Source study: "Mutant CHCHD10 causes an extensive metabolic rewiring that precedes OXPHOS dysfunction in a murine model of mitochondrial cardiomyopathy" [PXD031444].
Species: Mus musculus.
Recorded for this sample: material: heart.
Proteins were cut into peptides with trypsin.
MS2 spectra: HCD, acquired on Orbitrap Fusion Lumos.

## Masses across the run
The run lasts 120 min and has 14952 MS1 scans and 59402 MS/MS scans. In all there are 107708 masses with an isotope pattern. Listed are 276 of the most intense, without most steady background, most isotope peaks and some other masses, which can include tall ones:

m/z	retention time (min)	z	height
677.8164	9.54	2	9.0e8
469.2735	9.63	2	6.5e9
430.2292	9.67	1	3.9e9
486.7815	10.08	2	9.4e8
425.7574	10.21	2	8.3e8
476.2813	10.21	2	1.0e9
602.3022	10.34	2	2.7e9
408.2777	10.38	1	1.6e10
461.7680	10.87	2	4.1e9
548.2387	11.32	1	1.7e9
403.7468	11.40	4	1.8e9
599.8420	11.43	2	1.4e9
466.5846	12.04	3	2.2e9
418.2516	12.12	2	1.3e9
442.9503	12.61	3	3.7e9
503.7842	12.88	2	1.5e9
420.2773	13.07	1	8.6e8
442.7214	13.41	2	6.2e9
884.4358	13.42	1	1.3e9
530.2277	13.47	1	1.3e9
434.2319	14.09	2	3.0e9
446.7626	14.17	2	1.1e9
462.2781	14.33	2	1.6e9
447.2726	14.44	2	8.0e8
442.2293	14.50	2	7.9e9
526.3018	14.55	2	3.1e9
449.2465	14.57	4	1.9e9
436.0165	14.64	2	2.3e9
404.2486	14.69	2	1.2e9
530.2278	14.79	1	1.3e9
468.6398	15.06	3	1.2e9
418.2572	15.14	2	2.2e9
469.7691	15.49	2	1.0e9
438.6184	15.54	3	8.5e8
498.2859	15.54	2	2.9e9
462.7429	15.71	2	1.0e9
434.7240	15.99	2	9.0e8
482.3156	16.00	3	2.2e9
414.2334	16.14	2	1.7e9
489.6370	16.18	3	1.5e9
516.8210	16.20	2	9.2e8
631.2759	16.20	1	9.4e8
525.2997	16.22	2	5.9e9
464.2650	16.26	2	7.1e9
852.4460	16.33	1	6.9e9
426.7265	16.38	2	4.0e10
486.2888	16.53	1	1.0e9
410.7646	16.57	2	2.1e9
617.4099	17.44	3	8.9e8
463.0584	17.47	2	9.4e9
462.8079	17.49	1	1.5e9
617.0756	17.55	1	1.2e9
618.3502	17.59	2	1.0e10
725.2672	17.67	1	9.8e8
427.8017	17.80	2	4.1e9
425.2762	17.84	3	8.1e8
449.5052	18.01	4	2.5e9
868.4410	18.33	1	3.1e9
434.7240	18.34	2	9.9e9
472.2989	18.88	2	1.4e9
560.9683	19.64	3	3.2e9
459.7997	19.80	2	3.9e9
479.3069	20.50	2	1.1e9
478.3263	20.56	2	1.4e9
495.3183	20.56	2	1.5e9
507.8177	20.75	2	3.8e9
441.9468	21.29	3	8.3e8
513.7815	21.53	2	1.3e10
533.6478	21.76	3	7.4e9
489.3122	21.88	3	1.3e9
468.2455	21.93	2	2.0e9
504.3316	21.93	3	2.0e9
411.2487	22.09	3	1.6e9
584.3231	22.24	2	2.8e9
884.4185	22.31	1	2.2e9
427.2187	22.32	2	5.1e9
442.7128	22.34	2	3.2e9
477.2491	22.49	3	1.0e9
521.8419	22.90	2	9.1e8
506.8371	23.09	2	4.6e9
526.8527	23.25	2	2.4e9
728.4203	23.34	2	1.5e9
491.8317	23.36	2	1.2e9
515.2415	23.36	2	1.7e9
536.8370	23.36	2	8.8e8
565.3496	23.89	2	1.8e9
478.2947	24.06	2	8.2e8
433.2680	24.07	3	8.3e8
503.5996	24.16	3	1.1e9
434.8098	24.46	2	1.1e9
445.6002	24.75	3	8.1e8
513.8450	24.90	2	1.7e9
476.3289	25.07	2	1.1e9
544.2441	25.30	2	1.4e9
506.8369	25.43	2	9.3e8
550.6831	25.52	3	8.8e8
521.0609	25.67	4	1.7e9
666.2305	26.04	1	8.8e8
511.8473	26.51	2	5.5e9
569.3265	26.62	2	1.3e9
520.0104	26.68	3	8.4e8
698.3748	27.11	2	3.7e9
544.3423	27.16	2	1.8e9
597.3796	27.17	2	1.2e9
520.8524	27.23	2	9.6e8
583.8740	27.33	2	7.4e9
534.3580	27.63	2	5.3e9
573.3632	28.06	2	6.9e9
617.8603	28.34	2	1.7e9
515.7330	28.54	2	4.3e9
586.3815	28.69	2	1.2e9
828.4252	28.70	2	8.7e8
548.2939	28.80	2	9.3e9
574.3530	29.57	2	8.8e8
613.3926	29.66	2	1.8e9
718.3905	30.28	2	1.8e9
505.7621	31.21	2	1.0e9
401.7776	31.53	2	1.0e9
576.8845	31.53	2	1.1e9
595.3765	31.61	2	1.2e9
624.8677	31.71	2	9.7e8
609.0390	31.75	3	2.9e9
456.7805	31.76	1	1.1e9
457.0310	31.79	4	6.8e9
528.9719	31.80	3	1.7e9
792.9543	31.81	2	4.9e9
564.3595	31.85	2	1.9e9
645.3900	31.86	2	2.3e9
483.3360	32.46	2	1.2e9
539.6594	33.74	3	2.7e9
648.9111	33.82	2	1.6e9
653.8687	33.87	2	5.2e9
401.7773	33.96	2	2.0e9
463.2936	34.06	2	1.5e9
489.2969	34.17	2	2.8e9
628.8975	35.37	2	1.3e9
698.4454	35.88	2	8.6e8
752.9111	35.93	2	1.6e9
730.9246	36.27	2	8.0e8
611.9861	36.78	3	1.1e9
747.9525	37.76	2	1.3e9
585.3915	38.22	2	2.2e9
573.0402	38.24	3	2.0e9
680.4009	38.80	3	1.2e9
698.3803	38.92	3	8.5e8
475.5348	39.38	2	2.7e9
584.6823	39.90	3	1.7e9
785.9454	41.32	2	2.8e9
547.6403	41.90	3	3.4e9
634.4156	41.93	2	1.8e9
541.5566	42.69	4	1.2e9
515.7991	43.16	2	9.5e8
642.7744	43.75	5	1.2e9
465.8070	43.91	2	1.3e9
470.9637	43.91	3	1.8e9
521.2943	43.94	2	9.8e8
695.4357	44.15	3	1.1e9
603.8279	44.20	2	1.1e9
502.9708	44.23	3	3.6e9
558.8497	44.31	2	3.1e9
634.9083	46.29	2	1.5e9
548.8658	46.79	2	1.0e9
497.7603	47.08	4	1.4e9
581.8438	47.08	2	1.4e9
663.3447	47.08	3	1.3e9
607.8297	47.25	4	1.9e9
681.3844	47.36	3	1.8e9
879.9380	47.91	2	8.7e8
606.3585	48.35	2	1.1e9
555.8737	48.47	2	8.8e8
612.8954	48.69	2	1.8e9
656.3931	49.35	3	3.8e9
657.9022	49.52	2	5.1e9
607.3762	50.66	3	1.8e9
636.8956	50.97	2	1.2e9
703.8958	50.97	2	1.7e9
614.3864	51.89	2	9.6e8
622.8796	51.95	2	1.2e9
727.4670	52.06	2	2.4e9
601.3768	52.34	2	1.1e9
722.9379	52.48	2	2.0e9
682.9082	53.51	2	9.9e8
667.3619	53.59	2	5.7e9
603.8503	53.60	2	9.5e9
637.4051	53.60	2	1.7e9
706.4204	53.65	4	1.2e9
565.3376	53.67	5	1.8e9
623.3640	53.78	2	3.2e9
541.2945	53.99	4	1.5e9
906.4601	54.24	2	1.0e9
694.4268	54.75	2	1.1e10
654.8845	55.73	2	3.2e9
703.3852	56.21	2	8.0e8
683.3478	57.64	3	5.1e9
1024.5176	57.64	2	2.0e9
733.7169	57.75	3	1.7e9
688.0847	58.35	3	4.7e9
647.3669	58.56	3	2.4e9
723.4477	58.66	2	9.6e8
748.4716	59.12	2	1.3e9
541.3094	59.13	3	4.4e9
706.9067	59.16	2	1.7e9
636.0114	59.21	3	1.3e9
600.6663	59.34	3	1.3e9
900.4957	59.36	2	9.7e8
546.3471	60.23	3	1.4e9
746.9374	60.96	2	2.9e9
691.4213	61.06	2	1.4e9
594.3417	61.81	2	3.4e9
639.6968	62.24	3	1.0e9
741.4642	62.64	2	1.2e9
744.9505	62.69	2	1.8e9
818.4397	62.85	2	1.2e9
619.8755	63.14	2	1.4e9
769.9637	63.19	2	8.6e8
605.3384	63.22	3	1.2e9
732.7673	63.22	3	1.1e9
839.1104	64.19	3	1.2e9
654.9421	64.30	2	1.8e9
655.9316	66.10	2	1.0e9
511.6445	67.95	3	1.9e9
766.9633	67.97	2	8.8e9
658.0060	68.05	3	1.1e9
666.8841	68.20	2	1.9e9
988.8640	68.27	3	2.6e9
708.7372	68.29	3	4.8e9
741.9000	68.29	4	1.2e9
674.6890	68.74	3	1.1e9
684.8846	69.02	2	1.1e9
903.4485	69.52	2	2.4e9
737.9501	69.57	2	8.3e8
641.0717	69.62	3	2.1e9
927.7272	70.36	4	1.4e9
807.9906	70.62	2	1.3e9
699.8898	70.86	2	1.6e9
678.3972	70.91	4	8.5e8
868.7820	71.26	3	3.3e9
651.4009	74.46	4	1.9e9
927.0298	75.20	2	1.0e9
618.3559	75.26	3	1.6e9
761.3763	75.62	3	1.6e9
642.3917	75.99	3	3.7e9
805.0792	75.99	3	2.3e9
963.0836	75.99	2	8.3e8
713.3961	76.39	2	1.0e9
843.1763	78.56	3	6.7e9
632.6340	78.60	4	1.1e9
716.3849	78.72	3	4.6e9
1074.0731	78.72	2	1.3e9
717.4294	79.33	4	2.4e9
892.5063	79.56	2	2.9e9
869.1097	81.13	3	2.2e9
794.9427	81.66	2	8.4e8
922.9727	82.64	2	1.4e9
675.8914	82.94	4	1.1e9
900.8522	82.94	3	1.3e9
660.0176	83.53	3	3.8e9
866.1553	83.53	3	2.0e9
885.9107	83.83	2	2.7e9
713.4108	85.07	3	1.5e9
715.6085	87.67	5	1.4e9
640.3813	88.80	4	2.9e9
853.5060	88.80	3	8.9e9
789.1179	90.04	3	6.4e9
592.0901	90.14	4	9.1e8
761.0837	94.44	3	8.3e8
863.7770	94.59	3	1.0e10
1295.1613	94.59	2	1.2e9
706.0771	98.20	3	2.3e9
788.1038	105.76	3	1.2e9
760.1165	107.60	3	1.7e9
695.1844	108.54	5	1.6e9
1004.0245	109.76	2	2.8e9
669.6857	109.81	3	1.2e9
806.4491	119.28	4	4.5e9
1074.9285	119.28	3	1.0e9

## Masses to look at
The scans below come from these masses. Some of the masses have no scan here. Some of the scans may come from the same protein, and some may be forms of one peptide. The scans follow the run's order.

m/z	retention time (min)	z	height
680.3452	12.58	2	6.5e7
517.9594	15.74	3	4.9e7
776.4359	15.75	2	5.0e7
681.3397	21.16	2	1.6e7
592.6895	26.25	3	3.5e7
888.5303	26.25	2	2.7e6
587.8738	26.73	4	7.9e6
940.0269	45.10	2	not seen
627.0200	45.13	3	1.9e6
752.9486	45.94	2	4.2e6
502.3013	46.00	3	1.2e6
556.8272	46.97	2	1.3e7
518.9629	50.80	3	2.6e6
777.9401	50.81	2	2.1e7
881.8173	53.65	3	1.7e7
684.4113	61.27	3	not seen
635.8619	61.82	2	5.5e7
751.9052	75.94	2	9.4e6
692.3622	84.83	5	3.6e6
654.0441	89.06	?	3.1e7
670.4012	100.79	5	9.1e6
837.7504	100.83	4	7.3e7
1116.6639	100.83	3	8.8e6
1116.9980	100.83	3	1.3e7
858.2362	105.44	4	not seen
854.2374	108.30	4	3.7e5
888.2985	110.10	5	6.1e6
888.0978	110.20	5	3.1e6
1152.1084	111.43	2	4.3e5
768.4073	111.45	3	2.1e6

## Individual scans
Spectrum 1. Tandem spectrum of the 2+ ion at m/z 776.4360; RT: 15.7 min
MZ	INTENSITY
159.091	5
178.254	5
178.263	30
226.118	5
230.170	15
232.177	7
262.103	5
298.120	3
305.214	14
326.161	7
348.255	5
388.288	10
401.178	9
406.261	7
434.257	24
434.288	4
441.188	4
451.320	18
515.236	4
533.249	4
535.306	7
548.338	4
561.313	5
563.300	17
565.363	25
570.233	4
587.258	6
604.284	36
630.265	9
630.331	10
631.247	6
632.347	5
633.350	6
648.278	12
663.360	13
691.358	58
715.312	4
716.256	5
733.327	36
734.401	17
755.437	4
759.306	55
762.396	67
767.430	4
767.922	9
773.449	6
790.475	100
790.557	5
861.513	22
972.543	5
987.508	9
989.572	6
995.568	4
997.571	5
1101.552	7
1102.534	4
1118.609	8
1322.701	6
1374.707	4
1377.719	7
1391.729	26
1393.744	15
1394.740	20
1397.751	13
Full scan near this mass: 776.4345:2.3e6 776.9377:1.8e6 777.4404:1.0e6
Matches:
  [+304.2071]-EEQAPQNK[+304.2071], 99%
Source protein: L-lactate dehydrogenase A chain (Ldha, P06151)
Annotation: 451.320 is y1, 565.363 is y2, 790.475 is y4, 861.513 is y5, 989.572 is y6, 1118.609 is y7, 434.257 is b1, 563.300 is b2, 691.358 is b3, 762.396 is b4, 987.508 is b6, 1101.552 is b7, 548.338 is y2-NH3, 773.449 is y4-NH3, 972.543 is y6-NH3, 406.261 is a1, 535.306 is a2, 663.360 is a3, 734.401 is a4, 767.430 is p-H2O++, 767.922 is p-NH3++, 226.118 is internal PQ, 305.214 is whole tag

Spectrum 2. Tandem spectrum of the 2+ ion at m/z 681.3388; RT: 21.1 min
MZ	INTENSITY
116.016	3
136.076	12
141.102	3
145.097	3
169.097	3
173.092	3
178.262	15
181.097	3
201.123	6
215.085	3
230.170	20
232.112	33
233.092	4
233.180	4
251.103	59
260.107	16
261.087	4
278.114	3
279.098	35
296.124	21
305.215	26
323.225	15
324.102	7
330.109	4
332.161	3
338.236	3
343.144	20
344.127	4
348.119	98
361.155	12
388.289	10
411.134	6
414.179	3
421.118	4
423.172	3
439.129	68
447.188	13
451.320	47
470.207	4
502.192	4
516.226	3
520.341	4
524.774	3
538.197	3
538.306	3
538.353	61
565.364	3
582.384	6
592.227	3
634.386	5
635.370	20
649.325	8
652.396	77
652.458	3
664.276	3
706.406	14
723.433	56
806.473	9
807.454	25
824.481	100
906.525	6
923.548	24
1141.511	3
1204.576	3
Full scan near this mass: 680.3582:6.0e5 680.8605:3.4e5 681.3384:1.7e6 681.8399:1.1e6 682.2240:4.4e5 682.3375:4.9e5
Matches:
  DYC[+57.0215]VTANSK[+304.2071], 99%
Source protein: L-lactate dehydrogenase A chain (Ldha, P06151)
Annotation: 451.320 is y1, 538.353 is y2, 652.396 is y3, 723.433 is y4, 824.481 is y5, 923.548 is y6, 279.098 is b2, 439.129 is b3, 538.197 is b4, 520.341 is y2-H2O, 634.386 is y3-H2O, 635.370 is y3-NH3, 706.406 is y4-NH3, 806.473 is y5-H2O, 807.454 is y5-NH3, 906.525 is y6-NH3, 261.087 is b2-H2O, 421.118 is b3-H2O, 251.103 is a2, 411.134 is a3, 145.097 is internal TA-CO, 173.092 is internal TA, 201.123 is internal VT, 232.112 is internal C[+57.0215]V-CO, 260.107 is internal C[+57.0215]V, 324.102 is internal YC[+57.0215], 343.144 is internal C[+57.0215]VT-H2O, 361.155 is internal C[+57.0215]VT, 423.172 is internal YC[+57.0215]V, 136.076 is Y immonium, 305.215 is whole tag

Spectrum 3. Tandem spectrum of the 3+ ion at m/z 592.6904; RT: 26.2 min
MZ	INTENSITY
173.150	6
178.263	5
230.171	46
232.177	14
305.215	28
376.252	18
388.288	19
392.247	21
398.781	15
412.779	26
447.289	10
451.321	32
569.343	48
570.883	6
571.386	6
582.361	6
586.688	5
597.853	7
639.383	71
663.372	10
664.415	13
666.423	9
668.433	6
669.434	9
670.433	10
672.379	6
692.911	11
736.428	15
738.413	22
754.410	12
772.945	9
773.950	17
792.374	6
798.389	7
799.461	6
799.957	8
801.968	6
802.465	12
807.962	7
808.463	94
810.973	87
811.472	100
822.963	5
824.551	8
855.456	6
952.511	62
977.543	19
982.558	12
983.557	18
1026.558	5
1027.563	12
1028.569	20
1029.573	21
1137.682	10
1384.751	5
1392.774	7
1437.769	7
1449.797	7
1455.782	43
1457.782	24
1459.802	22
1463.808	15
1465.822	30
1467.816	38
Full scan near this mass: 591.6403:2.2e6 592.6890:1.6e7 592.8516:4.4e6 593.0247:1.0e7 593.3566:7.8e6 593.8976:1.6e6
Matches:
  [+304.2071]-SK[+304.2071]PTDGMK[+304.2071], 99%
Source protein: Kynurenine--oxoglutarate transaminase 3 (Kyat3, Q71RI9)
Annotation: 451.321 is y1, 582.361 is y2, 639.383 is y3, 754.410 is y4, 855.456 is y5, 952.511 is y6, 692.911 is y7++, 392.247 is b1, 824.551 is b2, 412.779 is b2++, 1137.682 is b5, 569.343 is b5++, 597.853 is b6++, 663.372 is b7++, 586.688 is p-H2O+++, 305.215 is whole tag

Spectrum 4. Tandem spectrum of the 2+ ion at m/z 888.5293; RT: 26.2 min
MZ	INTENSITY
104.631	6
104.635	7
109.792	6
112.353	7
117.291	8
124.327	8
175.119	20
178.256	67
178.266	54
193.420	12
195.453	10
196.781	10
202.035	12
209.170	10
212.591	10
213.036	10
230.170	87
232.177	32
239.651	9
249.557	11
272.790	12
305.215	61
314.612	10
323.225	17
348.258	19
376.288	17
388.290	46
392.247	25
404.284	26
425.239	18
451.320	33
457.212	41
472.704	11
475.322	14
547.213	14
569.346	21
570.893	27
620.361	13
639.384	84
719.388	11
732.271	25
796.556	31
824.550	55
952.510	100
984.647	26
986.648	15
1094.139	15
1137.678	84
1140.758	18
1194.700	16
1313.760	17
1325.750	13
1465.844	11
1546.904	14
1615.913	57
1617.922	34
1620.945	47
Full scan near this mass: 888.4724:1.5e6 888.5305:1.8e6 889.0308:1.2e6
Same neutral mass as scan 3, at another charge and at about the same time. Recurring here: scan 3's b1, b2, b5, b5++, y1, y3 and y6.
Matches:
  [+304.2071]-SK[+304.2071]PTDGMK[+304.2071], 90%
Source protein: Kynurenine--oxoglutarate transaminase 3 (Kyat3, Q71RI9)
Annotation: 451.320 is y1, 639.384 is y3, 952.510 is y6, 392.247 is b1, 824.550 is b2, 1137.678 is b5, 569.346 is b5++, 1194.700 is b6, 1325.750 is b7, 796.556 is a2, 305.215 is whole tag

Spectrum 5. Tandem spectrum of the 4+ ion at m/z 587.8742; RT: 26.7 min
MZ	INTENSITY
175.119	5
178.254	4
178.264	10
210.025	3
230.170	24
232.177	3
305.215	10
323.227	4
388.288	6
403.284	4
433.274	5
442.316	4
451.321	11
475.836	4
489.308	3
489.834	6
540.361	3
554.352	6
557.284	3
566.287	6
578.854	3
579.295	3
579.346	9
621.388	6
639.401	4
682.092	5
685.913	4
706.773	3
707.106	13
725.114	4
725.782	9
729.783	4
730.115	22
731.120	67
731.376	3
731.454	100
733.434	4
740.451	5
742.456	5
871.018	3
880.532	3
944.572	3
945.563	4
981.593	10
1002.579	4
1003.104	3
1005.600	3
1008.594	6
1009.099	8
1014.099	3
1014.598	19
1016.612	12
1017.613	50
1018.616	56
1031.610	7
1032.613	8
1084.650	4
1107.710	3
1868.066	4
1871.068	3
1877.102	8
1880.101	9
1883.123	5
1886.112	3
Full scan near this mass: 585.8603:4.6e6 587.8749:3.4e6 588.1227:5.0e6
Matches:
  [+304.2071]-QK[+304.2071]LETQEK[+304.2071]K[+304.2071], 90%
Source protein: Charged multivesicular body protein 2a (Chmp2a, Q9DB34)
Annotation: 451.321 is y1, 442.316 is y2++, 621.388 is y5++, 685.913 is y6++, 742.456 is y7++, 639.401 is y8+++, 433.274 is b1, 489.834 is b3++, 1107.710 is b4, 554.352 is b4++, 733.434 is b7++, 305.215 is whole tag

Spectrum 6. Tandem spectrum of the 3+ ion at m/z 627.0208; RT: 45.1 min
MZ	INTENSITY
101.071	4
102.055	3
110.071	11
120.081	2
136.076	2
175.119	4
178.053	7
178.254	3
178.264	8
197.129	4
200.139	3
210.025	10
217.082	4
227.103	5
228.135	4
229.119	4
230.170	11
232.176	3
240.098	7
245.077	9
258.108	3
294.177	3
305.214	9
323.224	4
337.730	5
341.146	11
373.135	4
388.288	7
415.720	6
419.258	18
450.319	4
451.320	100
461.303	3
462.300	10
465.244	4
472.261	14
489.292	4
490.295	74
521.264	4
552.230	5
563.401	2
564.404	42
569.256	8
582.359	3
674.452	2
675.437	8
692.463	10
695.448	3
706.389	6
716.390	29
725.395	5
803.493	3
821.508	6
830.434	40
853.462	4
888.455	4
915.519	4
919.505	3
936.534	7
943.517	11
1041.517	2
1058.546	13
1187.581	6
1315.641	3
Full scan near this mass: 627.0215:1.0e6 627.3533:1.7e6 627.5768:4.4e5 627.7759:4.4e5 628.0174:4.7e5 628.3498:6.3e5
Matches:
  [+304.2071]-NAPENLDEQIK[+304.2071], 99%
Source protein: Complex I assembly factor ACAD9, mitochondrial (Acad9, Q8JZN5)
Annotation: 451.320 is y1, 564.404 is y2, 692.463 is y3, 821.508 is y4, 936.534 is y5, 419.258 is b1, 490.295 is b2, 716.390 is b4, 830.434 is b5, 943.517 is b6, 1058.546 is b7, 1187.581 is b8, 1315.641 is b9, 674.452 is y3-H2O, 675.437 is y3-NH3, 803.493 is y4-H2O, 919.505 is y5-NH3, 1041.517 is b7-NH3, 462.300 is a2, 915.519 is a6, 200.139 is internal NL-CO, 217.082 is internal DE-CO, 227.103 is internal PE, 228.135 is internal NL, 229.119 is internal LD, 240.098 is internal EQ-H2O, 245.077 is internal DE, 258.108 is internal EQ, 341.146 is internal PEN, 373.135 is internal DEQ, 569.256 is internal PENLD, 101.071 is Q immonium, 102.055 is E immonium, 305.214 is whole tag

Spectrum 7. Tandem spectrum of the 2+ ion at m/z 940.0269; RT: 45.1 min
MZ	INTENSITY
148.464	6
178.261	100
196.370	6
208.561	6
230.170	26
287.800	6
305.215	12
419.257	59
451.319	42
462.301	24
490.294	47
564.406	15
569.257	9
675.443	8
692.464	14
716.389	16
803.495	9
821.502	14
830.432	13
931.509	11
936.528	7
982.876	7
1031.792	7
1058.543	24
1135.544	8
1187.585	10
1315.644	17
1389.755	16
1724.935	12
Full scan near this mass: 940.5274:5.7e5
Same neutral mass as scan 6, at another charge and at about the same time. The peaks in common include scan 6's b7, b8, b9, y1, y2, y3, y4 and y5.
Matches:
  [+304.2071]-NAPENLDEQIK[+304.2071], 99%
Source protein: Complex I assembly factor ACAD9, mitochondrial (Acad9, Q8JZN5)
Annotation: 451.319 is y1, 564.406 is y2, 692.464 is y3, 821.502 is y4, 936.528 is y5, 1389.755 is y9, 419.257 is b1, 490.294 is b2, 716.389 is b4, 830.432 is b5, 1058.543 is b7, 1187.585 is b8, 1315.644 is b9, 803.495 is y4-H2O, 462.301 is a2, 931.509 is p-NH3++, 569.257 is internal PENLD, 305.215 is whole tag

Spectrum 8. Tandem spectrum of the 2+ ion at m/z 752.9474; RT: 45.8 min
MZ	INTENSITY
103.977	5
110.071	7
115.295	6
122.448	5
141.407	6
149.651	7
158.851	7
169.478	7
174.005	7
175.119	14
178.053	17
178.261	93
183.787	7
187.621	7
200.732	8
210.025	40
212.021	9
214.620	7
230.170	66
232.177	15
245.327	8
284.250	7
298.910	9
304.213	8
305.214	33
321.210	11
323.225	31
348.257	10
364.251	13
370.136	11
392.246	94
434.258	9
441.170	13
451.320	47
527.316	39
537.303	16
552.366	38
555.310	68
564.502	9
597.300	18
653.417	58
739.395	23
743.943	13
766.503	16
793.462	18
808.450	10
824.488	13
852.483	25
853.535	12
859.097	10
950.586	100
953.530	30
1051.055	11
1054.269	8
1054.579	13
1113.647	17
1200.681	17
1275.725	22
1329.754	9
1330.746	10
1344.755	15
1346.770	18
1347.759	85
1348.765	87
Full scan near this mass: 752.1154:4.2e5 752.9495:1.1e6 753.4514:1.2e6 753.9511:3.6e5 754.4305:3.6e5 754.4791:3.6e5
Matches:
  [+304.2071]-SYPSLTTK[+304.2071], 99%
Source protein: 116 kDa U5 small nuclear ribonucleoprotein component (Eftud2, O08810)
Annotation: 451.320 is y1, 552.366 is y2, 653.417 is y3, 766.503 is y4, 853.535 is y5, 950.586 is y6, 1113.647 is y7, 392.246 is b1, 555.310 is b2, 739.395 is b4, 852.483 is b5, 953.530 is b6, 1054.579 is b7, 537.303 is b2-H2O, 364.251 is a1, 527.316 is a2, 824.488 is a5, 743.943 is p-H2O++, 305.214 is whole tag

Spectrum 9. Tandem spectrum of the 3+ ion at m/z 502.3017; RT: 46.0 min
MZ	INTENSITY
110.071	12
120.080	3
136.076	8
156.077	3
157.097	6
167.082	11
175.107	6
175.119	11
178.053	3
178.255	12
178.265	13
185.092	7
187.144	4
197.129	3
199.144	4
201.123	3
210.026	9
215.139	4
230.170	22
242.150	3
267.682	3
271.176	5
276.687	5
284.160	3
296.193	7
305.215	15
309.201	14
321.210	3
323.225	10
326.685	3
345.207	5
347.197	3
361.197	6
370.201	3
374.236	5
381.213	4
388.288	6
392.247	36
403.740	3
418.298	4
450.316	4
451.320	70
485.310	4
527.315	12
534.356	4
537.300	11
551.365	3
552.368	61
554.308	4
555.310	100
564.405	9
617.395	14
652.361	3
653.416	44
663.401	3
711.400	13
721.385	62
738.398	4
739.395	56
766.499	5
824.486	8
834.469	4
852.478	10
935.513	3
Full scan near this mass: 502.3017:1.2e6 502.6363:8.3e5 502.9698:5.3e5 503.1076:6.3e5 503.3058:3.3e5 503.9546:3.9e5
Same neutral mass as scan 8, in a different charge state and at about the same time. Shared peaks include scan 8's b1, b2, b4, b5, y1, y2, y3 and y4.
Matches:
  [+304.2071]-SYPSLTTK[+304.2071], 99%
Source protein: 116 kDa U5 small nuclear ribonucleoprotein component (Eftud2, O08810)
Annotation: 451.320 is y1, 552.368 is y2, 276.687 is y2++, 653.416 is y3, 766.499 is y4, 392.247 is b1, 555.310 is b2, 652.361 is b3, 739.395 is b4, 852.478 is b5, 534.356 is y2-H2O, 267.682 is y2-H2O++, 537.300 is b2-H2O, 721.385 is b4-H2O, 834.469 is b5-H2O, 935.513 is b6-H2O, 527.315 is a2, 711.400 is a4, 824.486 is a5, 157.097 is internal PS-CO, 167.082 is internal PS-H2O, 185.092 is internal PS, 187.144 is internal LT-CO, 197.129 is internal LT-H2O, 201.123 is internal SL, 215.139 is internal LT, 136.076 is Y immonium, 305.215 is whole tag

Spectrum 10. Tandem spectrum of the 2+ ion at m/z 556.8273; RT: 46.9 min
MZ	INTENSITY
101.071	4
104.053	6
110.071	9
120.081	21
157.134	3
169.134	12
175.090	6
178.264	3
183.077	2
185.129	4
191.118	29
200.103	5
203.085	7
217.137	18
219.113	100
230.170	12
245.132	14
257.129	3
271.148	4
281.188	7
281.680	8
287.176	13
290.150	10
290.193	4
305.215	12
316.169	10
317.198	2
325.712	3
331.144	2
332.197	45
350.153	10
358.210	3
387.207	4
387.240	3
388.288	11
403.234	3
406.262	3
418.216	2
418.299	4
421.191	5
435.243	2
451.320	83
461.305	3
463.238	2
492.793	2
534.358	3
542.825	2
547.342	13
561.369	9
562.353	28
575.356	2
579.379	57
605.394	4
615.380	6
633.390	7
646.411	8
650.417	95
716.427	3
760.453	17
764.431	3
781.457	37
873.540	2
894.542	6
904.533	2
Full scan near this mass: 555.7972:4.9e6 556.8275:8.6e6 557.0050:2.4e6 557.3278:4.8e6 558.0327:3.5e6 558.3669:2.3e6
Matches:
  FALMAQK[+304.2071], 98%
Source protein: Complex I assembly factor ACAD9, mitochondrial (Acad9, Q8JZN5)
Annotation: 451.320 is y1, 579.379 is y2, 650.417 is y3, 781.457 is y4, 894.542 is y5, 219.113 is b2, 332.197 is b3, 463.238 is b4, 561.369 is y2-H2O, 562.353 is y2-NH3, 633.390 is y3-NH3, 764.431 is y4-NH3, 191.118 is a2, 435.243 is a4, 157.134 is internal AL-CO, 175.090 is internal MA-CO, 185.129 is internal AL, 200.103 is internal AQ, 203.085 is internal MA, 217.137 is internal LM-CO, 245.132 is internal LM, 316.169 is internal ALM, 331.144 is internal MAQ, 387.207 is internal ALMA, 101.071 is Q immonium, 104.053 is M immonium, 120.081 is F immonium, 305.215 is whole tag

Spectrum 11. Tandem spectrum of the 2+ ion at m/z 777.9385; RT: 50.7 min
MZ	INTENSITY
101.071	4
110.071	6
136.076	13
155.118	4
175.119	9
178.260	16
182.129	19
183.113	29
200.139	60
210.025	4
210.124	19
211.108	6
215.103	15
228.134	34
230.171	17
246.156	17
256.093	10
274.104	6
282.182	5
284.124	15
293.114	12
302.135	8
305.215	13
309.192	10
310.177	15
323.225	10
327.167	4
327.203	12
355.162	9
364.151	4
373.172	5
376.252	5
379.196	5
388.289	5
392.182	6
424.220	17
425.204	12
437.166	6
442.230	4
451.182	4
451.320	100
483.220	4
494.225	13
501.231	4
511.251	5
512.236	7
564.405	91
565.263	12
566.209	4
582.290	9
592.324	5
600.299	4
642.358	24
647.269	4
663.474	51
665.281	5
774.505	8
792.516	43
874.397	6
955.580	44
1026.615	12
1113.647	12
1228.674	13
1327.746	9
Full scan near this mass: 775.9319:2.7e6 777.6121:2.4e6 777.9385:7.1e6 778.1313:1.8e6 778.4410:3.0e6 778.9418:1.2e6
Matches:
  QVVDSAYEVIK[+304.2071], 99%
Source protein: L-lactate dehydrogenase A chain (Ldha, P06151)
Annotation: 451.320 is y1, 564.405 is y2, 663.474 is y3, 792.516 is y4, 955.580 is y5, 1026.615 is y6, 1113.647 is y7, 1228.674 is y8, 1327.746 is y9, 228.134 is b2, 327.203 is b3, 442.230 is b4, 600.299 is b6, 774.505 is y4-H2O, 210.124 is b2-H2O, 211.108 is b2-NH3, 309.192 is b3-H2O, 310.177 is b3-NH3, 424.220 is b4-H2O, 425.204 is b4-NH3, 511.251 is b5-H2O, 512.236 is b5-NH3, 582.290 is b6-H2O, 874.397 is b8-H2O, 101.071 is a1, 200.139 is a2, 215.103 is internal VD, 256.093 is internal DSA-H2O, 274.104 is internal DSA, 284.124 is internal VDS-H2O, 293.114 is internal YE, 302.135 is internal VDS, 364.151 is internal AYE, 373.172 is internal VDSA, 392.182 is internal YEV, 437.166 is internal DSAY, 451.182 is internal SAYE, 136.076 is Y immonium, 305.215 is whole tag

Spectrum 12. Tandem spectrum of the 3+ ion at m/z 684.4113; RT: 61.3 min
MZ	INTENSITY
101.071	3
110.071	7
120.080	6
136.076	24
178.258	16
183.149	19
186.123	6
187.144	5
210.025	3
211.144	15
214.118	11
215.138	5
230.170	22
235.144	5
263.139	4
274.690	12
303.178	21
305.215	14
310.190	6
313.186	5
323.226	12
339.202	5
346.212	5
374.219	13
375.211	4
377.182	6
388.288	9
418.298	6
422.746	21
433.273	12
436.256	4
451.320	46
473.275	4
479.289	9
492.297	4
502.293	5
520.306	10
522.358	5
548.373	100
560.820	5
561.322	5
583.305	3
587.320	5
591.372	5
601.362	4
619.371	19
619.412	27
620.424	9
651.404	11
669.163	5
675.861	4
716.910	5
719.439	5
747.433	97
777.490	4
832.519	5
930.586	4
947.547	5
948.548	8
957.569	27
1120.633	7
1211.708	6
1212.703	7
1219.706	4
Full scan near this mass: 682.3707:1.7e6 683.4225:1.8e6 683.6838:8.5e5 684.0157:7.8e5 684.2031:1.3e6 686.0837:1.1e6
Matches:
  [+304.2071]-QSVQPLYVNVAPK[+304.2071], 99%
Source protein: Vascular cell adhesion protein 1 (Vcam1, P29533)
Annotation: 451.320 is y1, 548.373 is y2, 274.690 is y2++, 619.412 is y3, 832.519 is y5, 433.273 is b1, 520.306 is b2, 619.371 is b3, 747.433 is b4, 957.569 is b6, 1120.633 is b7, 1219.706 is b8, 502.293 is b2-H2O, 601.362 is b3-H2O, 719.439 is a4, 183.149 is internal PL-CO, 186.123 is internal VN-CO, 211.144 is internal PL, 214.118 is internal VN, 235.144 is internal YV-CO, 263.139 is internal YV, 313.186 is internal VNV, 339.202 is internal QPL, 377.182 is internal YVN, 473.275 is internal PLYV, 587.320 is internal PLYVN, 101.071 is Q immonium, 136.076 is Y immonium, 305.215 is whole tag

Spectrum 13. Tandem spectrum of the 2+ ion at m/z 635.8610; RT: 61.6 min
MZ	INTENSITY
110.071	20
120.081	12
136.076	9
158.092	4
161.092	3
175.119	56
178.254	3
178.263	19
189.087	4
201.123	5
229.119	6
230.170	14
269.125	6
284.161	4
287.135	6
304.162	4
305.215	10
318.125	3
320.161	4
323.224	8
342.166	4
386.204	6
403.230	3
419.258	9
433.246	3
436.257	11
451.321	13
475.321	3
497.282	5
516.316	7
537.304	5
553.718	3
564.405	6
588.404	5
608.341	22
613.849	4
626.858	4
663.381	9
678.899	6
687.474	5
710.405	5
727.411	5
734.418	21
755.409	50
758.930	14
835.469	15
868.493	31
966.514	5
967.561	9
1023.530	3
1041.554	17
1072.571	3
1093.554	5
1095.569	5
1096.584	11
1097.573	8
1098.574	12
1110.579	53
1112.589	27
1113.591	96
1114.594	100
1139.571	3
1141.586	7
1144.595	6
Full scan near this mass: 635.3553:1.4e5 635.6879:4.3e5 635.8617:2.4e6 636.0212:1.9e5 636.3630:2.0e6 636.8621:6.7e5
Matches:
  [+304.2071]-MTAFIVER, 99%
Source protein: Complex I assembly factor ACAD9, mitochondrial (Acad9, Q8JZN5)
Annotation: 175.119 is y1, 304.162 is y2, 403.230 is y3, 516.316 is y4, 663.381 is y5, 734.418 is y6, 835.469 is y7, 436.257 is b1, 537.304 is b2, 608.341 is b3, 755.409 is b4, 868.493 is b5, 967.561 is b6, 158.092 is y1-NH3, 287.135 is y2-NH3, 386.204 is y3-NH3, 727.411 is a4, 626.858 is p-H2O++, 320.161 is internal TAF, 433.246 is internal TAFI, 120.081 is F immonium, 305.215 is whole tag

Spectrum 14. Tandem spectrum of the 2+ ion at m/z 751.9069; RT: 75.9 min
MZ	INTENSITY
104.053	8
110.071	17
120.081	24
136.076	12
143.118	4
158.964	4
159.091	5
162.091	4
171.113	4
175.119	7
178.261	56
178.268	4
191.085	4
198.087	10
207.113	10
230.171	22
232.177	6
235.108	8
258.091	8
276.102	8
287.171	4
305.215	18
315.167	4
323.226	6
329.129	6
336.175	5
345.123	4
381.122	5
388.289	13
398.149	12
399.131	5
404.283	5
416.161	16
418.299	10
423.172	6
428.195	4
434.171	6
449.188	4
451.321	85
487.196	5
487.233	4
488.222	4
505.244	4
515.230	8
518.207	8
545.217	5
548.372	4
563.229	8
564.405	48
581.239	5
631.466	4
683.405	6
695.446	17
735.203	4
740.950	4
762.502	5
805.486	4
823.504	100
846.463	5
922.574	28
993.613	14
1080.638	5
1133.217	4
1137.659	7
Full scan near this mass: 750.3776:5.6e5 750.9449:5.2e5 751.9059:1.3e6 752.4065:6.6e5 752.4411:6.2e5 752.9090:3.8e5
Matches:
  FSMGSAVAGMLK[+304.2071], 99%
Source protein: Complex I assembly factor ACAD9, mitochondrial (Acad9, Q8JZN5)
Annotation: 451.321 is y1, 564.405 is y2, 695.446 is y3, 823.504 is y5, 922.574 is y6, 993.613 is y7, 1080.638 is y8, 1137.659 is y9, 235.108 is b2, 423.172 is b4, 581.239 is b6, 563.229 is b6-H2O, 207.113 is a2, 143.118 is internal AV-CO, 171.113 is internal AV, 258.091 is internal SMG-H2O, 276.102 is internal SMG, 315.167 is internal GSAV, 104.053 is M immonium, 120.081 is F immonium, 305.215 is whole tag

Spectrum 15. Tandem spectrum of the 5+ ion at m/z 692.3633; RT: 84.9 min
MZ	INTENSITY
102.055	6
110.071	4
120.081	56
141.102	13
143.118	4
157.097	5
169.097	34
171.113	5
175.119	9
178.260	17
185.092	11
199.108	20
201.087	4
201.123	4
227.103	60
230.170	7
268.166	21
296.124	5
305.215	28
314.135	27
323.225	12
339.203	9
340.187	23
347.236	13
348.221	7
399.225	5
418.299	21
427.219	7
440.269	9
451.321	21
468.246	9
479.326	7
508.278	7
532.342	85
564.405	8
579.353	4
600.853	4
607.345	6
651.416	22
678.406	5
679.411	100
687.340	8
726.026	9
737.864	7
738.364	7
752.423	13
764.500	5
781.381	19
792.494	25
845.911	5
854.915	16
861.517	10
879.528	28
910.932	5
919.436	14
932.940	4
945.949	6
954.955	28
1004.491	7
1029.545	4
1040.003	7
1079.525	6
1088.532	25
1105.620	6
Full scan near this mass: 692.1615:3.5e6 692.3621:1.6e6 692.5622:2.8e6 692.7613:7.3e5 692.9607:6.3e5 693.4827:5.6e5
Matches: unassigned

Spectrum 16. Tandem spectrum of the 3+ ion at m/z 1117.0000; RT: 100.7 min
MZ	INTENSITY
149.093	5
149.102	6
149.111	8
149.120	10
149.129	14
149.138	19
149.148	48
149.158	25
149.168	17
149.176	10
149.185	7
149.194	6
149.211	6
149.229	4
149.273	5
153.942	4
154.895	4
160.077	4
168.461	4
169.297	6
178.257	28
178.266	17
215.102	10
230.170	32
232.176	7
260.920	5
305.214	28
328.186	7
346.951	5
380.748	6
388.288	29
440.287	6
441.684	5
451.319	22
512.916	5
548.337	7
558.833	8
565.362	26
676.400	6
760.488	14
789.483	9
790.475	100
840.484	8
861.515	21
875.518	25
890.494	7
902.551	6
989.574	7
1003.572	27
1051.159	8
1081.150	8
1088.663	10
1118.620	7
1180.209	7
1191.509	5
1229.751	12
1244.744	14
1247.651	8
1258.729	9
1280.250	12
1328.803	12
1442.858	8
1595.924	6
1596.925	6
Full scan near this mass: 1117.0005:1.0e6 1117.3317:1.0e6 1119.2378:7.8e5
Against scan 1, the neutral mass is about 1797.12 Da heavier. The peaks in common include that scan's y1, y2, y4, y5, y6 and y7.
Matches:
  [+42.0106]-ATLK[+304.2071]DQLIVDLLK[+304.2071]EEQAPQNK[+304.2071], 90%
Source protein: L-lactate dehydrogenase A chain (Ldha, P06151) (or a close relative)
Annotation: 451.319 is y1, 565.362 is y2, 790.475 is y4, 861.515 is y5, 989.574 is y6, 1118.620 is y7, 1247.651 is y8, 840.484 is y9++, 215.102 is b2, 328.186 is b3, 760.488 is b4, 380.748 is b4++, 875.518 is b5, 1003.572 is b6, 558.833 is b7++, 1229.751 is b8, 1328.803 is b9, 1244.744 is b16++, 1280.250 is b17++, 548.337 is y2-NH3, 676.400 is y3-NH3, 789.483 is internal LK[+304.2071]DQ, 305.214 is whole tag

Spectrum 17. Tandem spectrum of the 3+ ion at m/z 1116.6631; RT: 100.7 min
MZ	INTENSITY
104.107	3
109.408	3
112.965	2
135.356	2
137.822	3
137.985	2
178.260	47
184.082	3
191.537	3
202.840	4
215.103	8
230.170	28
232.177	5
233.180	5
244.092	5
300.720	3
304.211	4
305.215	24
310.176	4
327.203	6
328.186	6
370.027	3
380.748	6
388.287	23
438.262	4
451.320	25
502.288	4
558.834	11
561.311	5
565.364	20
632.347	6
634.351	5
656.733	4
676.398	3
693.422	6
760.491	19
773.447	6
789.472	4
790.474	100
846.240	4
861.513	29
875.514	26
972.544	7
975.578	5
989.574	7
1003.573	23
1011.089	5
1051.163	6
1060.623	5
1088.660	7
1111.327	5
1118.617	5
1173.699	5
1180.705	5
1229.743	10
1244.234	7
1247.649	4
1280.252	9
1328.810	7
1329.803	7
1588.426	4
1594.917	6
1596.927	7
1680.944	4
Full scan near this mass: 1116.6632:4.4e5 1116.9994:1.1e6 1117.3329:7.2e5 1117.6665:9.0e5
Compared with scan 1, the neutral mass is about 1796.11 Da heavier. The peaks in common include that scan's y1, y2, y4, y5, y6 and y7.
Matches:
  [+42.0106]-ATLK[+304.2071]DQLIVNLLK[+304.2071]EEQAPQNK[+304.2071], 99%
Source protein: L-lactate dehydrogenase A chain (Ldha, P06151)
Annotation: 451.320 is y1, 565.364 is y2, 693.422 is y3, 790.474 is y4, 861.513 is y5, 989.574 is y6, 1118.617 is y7, 1247.649 is y8, 215.103 is b2, 328.186 is b3, 760.491 is b4, 380.748 is b4++, 875.514 is b5, 438.262 is b5++, 1003.573 is b6, 502.288 is b6++, 558.834 is b7++, 1229.743 is b8, 1328.810 is b9, 1051.163 is b13++, 1244.234 is b16++, 676.398 is y3-NH3, 773.447 is y4-NH3, 972.544 is y6-NH3, 310.176 is b3-H2O, 975.578 is a6, 244.092 is internal DQ, 327.203 is internal IVN, 305.215 is whole tag, 1329.803 is b9 isotope

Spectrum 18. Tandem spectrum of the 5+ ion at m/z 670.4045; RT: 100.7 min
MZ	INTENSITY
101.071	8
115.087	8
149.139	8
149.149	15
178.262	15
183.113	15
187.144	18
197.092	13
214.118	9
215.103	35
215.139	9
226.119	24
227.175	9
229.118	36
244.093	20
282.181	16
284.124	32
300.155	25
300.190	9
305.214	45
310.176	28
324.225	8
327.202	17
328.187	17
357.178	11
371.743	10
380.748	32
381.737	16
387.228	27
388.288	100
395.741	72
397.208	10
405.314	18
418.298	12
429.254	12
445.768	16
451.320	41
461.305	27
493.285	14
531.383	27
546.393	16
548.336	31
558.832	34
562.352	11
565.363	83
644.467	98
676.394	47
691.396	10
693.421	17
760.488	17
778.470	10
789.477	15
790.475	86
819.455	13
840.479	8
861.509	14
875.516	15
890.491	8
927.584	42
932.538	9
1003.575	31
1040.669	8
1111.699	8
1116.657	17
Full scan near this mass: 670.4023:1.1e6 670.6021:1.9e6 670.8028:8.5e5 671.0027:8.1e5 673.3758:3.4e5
The same neutral mass as scan 17, in a different charge state and at about the same time. Recurring here: that scan's b5, b6, b7++, y1, y2, y3, y4 and y5.
Matches:
  [+42.0106]-ATLK[+304.2071]DQLIVNLLK[+304.2071]EEQAPQNK[+304.2071], 99%
Source protein: L-lactate dehydrogenase A chain (Ldha, P06151)
Annotation: 451.320 is y1, 565.363 is y2, 693.421 is y3, 790.475 is y4, 395.741 is y4++, 861.509 is y5, 840.479 is y9++, 215.103 is b2, 328.187 is b3, 760.488 is b4, 380.748 is b4++, 875.516 is b5, 1003.575 is b6, 1116.657 is b7, 558.832 is b7++, 778.470 is b11++, 548.336 is y2-NH3, 676.394 is y3-NH3, 387.228 is y4-NH3++, 197.092 is b2-H2O, 310.176 is b3-H2O, 371.743 is b4-H2O++, 429.254 is b5-H2O++, 493.285 is b6-H2O++, 300.190 is a3, 187.144 is internal TL-CO, 214.118 is internal VN, 215.139 is internal TL, 226.119 is internal PQ, 227.175 is internal LI, 244.093 is internal DQ, 327.202 is internal IVN, 357.178 is internal DQL, 546.393 is internal LK[+304.2071], 562.352 is internal K[+304.2071]E, 691.396 is internal K[+304.2071]EE, 789.477 is internal LK[+304.2071]DQ, 819.455 is internal K[+304.2071]EEQ, 101.071 is Q immonium, 305.214 is whole tag

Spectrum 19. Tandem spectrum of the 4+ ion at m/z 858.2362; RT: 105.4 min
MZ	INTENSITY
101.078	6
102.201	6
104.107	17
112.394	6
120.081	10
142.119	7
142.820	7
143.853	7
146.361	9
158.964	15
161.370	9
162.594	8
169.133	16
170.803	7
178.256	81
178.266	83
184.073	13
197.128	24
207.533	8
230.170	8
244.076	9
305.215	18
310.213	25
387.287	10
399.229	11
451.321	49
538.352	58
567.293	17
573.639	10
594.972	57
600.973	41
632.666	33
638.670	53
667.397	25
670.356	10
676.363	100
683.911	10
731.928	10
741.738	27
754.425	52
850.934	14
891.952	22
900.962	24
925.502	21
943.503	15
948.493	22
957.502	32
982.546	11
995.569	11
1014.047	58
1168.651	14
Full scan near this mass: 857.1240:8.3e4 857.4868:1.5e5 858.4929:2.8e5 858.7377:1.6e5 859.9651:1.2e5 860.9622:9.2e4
Matches:
  [+304.2071]-AM[+15.9949]ESHK[+304.2071]DEFTIIPVLVGALSESK[+304.2071], 99%
Source protein: Protein MEMO1 (Memo1, Q91VH6)
Annotation: 451.321 is y1, 538.352 is y2, 667.397 is y3, 754.425 is y4, 995.569 is y7, 567.293 is b9+++, 900.962 is b10++, 600.973 is b10+++, 957.502 is b11++, 638.670 is b11+++, 1014.047 is b12++, 676.363 is b12+++, 741.738 is b14+++, 1168.651 is b15++, 891.952 is b10-H2O++, 948.493 is b11-H2O++, 169.133 is internal PV-CO, 197.128 is internal PV, 310.213 is internal IPV, 120.081 is F immonium, 305.215 is whole tag

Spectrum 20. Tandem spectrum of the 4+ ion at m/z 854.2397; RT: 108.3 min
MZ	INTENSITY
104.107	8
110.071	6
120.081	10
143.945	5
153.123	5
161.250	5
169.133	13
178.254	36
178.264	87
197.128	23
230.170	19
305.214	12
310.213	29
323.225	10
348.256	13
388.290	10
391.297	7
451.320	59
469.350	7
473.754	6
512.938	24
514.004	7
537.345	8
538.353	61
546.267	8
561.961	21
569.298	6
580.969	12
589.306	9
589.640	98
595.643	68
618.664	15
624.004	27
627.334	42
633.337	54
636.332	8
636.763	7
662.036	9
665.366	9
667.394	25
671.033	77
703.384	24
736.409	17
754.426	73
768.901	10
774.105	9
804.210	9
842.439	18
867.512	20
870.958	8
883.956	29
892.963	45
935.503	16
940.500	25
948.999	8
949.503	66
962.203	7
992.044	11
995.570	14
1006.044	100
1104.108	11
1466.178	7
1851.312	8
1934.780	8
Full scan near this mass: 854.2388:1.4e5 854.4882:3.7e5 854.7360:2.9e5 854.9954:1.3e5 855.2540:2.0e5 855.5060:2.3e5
Against scan 19, the neutral mass is about 15.99 Da lighter. Shared peaks include scan 19's y1, y2, y3, y4 and y7. Shifted by that mass, divided by the ion's charge: scan 19's b9+++ to 561.961, b10++ to 892.963, b10+++ to 595.643, b11++ to 949.503, b11+++ to 633.337.
Matches:
  [+304.2071]-AMESHK[+304.2071]DEFTIIPVLVGALSESK[+304.2071], 99%
Source protein: Protein MEMO1 (Memo1, Q91VH6)
Annotation: 451.320 is y1, 538.353 is y2, 667.394 is y3, 754.426 is y4, 867.512 is y5, 995.570 is y7, 636.332 is b3, 768.901 is b8++, 512.938 is b8+++, 842.439 is b9++, 561.961 is b9+++, 892.963 is b10++, 595.643 is b10+++, 949.503 is b11++, 633.337 is b11+++, 1006.044 is b12++, 671.033 is b12+++, 703.384 is b13+++, 1104.108 is b14++, 736.409 is b14+++, 774.105 is b15+++, 883.956 is b10-H2O++, 940.500 is b11-H2O++, 348.256 is a1, 169.133 is internal PV-CO, 197.128 is internal PV, 310.213 is internal IPV, 110.071 is H immonium, 120.081 is F immonium, 305.214 is whole tag

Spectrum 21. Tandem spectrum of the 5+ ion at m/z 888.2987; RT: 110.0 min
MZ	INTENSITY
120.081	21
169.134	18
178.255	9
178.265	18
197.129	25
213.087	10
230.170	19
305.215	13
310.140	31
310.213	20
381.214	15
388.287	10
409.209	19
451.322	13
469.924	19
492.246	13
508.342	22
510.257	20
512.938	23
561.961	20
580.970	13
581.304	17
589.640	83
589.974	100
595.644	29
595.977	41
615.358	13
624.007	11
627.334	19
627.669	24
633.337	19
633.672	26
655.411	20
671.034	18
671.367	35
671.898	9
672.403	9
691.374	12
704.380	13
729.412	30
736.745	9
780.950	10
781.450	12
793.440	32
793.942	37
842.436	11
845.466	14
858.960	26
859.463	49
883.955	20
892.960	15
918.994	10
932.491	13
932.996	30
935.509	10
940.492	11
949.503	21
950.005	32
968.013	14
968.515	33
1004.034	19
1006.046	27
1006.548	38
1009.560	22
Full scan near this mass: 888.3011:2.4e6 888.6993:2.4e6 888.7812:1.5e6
Matches:
  [+304.2071]-AMESHK[+304.2071]DEFTIIPVLVGALSESK[+304.2071]EQEFGK[+304.2071] as its M+1 isotope, 90%
Source protein: Protein MEMO1 (Memo1, Q91VH6)
Annotation: 451.322 is y1, 508.342 is y2, 655.411 is y3, 780.950 is y8++, 845.466 is y9++, 1009.560 is y13++, 704.380 is b7++, 469.924 is b7+++, 512.938 is b8+++, 842.436 is b9++, 561.961 is b9+++, 892.960 is b10++, 595.644 is b10+++, 949.503 is b11++, 633.337 is b11+++, 1006.046 is b12++, 671.034 is b12+++, 883.955 is b10-H2O++, 940.492 is b11-H2O++, 310.213 is internal IPV, 120.081 is F immonium, 305.215 is whole tag, 595.977 is b10+++ isotope, 633.672 is b11+++ isotope, 671.367 is b12+++ isotope, 781.450 is y8++ isotope, 950.005 is b11++ isotope, 1006.548 is b12++ isotope

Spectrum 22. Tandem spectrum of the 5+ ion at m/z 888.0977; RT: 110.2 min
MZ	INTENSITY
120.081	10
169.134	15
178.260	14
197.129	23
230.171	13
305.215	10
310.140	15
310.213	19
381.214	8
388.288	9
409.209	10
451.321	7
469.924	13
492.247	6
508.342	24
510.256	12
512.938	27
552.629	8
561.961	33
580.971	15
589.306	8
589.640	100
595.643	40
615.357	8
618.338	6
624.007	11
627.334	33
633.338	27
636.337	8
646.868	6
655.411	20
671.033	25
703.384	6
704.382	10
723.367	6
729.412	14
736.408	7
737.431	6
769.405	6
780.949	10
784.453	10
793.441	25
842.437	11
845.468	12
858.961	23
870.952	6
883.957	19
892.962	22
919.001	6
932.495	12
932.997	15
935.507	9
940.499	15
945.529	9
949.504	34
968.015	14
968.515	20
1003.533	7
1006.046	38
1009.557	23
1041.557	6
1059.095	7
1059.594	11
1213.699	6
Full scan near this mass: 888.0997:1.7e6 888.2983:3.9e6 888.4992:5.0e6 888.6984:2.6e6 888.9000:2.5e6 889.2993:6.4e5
Compared with scan 20, the neutral mass is about 1022.52 Da heavier. The peaks in common include scan 20's b10+++, b11++, b11+++, b12++, b12+++, b13+++, b14+++ and y1.
Matches:
  [+304.2071]-AMESHK[+304.2071]DEFTIIPVLVGALSESK[+304.2071]EQEFGK[+304.2071], 99%
Source protein: Protein MEMO1 (Memo1, Q91VH6)
Annotation: 451.321 is y1, 508.342 is y2, 655.411 is y3, 784.453 is y4, 1041.557 is y6, 737.431 is y7++, 780.949 is y8++, 845.468 is y9++, 945.529 is y11++, 1009.557 is y13++, 1059.095 is y14++, 1213.699 is y17++, 636.337 is b3, 723.367 is b4, 646.868 is b6++, 704.382 is b7++, 469.924 is b7+++, 512.938 is b8+++, 842.437 is b9++, 561.961 is b9+++, 892.962 is b10++, 595.643 is b10+++, 949.504 is b11++, 633.338 is b11+++, 1006.046 is b12++, 671.033 is b12+++, 703.384 is b13+++, 736.408 is b14+++, 883.957 is b10-H2O++, 940.499 is b11-H2O++, 169.134 is internal PV-CO, 197.129 is internal PV, 310.213 is internal IPV, 120.081 is F immonium, 305.215 is whole tag, 1059.594 is y14++ isotope

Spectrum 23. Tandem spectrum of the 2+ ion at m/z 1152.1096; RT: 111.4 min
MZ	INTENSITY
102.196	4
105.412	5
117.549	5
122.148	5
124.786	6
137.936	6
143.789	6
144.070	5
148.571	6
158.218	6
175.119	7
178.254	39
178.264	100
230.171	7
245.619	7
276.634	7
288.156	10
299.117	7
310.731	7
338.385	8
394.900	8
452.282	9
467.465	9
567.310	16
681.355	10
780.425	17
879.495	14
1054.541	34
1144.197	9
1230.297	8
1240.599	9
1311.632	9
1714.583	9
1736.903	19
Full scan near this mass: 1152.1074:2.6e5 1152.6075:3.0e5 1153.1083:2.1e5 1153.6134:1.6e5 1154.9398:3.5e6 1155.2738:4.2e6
Matches:
  [+304.2071]-FDGGVVIAADMLGSYGSLAR, 90%
Source protein: Proteasome subunit beta type-4 (Psmb4, P99026)
Annotation: 175.119 is y1, 1054.541 is y10, 1240.599 is y12, 1311.632 is y13, 1736.903 is y18, 452.282 is b1, 567.310 is b2, 681.355 is b4, 780.425 is b5, 879.495 is b6

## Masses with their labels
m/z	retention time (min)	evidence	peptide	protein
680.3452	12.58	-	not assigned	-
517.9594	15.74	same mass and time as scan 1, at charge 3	[+304.2071]-EEQAPQNK[+304.2071]	Ldha
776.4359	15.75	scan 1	[+304.2071]-EEQAPQNK[+304.2071]	Ldha
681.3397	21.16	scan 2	DYC[+57.0215]VTANSK[+304.2071]	Ldha
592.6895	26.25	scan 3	[+304.2071]-SK[+304.2071]PTDGMK[+304.2071]	Kyat3
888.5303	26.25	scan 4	[+304.2071]-SK[+304.2071]PTDGMK[+304.2071]	Kyat3
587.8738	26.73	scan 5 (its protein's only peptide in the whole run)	[+304.2071]-QK[+304.2071]LETQEK[+304.2071]K[+304.2071]	Chmp2a (rests on one peptide)
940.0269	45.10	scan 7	[+304.2071]-NAPENLDEQIK[+304.2071]	Acad9
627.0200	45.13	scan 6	[+304.2071]-NAPENLDEQIK[+304.2071]	Acad9
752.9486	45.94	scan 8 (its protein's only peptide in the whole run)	[+304.2071]-SYPSLTTK[+304.2071]	Eftud2 (rests on one peptide)
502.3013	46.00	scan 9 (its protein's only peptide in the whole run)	[+304.2071]-SYPSLTTK[+304.2071]	Eftud2 (rests on one peptide)
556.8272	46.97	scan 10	FALMAQK[+304.2071]	Acad9
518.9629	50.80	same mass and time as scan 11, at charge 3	QVVDSAYEVIK[+304.2071]	Ldha
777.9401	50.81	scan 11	QVVDSAYEVIK[+304.2071]	Ldha
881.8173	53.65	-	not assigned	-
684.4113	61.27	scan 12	[+304.2071]-QSVQPLYVNVAPK[+304.2071]	Vcam1
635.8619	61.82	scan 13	[+304.2071]-MTAFIVER	Acad9
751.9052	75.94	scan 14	FSMGSAVAGMLK[+304.2071]	Acad9
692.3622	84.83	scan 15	not assigned	-
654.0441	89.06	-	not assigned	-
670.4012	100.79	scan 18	[+42.0106]-ATLK[+304.2071]DQLIVNLLK[+304.2071]EEQAPQNK[+304.2071]	Ldha
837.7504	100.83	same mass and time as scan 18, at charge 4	[+42.0106]-ATLK[+304.2071]DQLIVNLLK[+304.2071]EEQAPQNK[+304.2071]	Ldha
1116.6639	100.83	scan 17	[+42.0106]-ATLK[+304.2071]DQLIVNLLK[+304.2071]EEQAPQNK[+304.2071]	Ldha
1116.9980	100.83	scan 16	[+42.0106]-ATLK[+304.2071]DQLIVDLLK[+304.2071]EEQAPQNK[+304.2071]	Ldha (or a close relative)
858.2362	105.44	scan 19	[+304.2071]-AM[+15.9949]ESHK[+304.2071]DEFTIIPVLVGALSESK[+304.2071]	Memo1
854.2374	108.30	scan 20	[+304.2071]-AMESHK[+304.2071]DEFTIIPVLVGALSESK[+304.2071]	Memo1
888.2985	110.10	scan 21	[+304.2071]-AMESHK[+304.2071]DEFTIIPVLVGALSESK[+304.2071]EQEFGK[+304.2071] as its M+1 isotope	Memo1
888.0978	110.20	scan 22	[+304.2071]-AMESHK[+304.2071]DEFTIIPVLVGALSESK[+304.2071]EQEFGK[+304.2071]	Memo1
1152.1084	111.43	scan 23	[+304.2071]-FDGGVVIAADMLGSYGSLAR	Psmb4
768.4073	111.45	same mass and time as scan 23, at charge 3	[+304.2071]-FDGGVVIAADMLGSYGSLAR	Psmb4

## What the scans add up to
- Scans 1, 2, 11, 16, 17 and 18: 5 peptides of L-lactate dehydrogenase A chain (Ldha, P06151). These scans cover residues 2-22, 82-90 and 233-243 of its 332 residues. 1 of the peptides could also come from a close relative.
- Scans 6, 7, 10, 13 and 14: 4 peptides of Complex I assembly factor ACAD9, mitochondrial (Acad9, Q8JZN5). These scans cover residues 246-253, 309-320, 350-356 and 593-603 of its 625 residues.
- Scans 19, 20, 21 and 22: 2 peptides of Protein MEMO1 (Memo1, Q91VH6). These scans cover residues 143-171 of its 297 residues.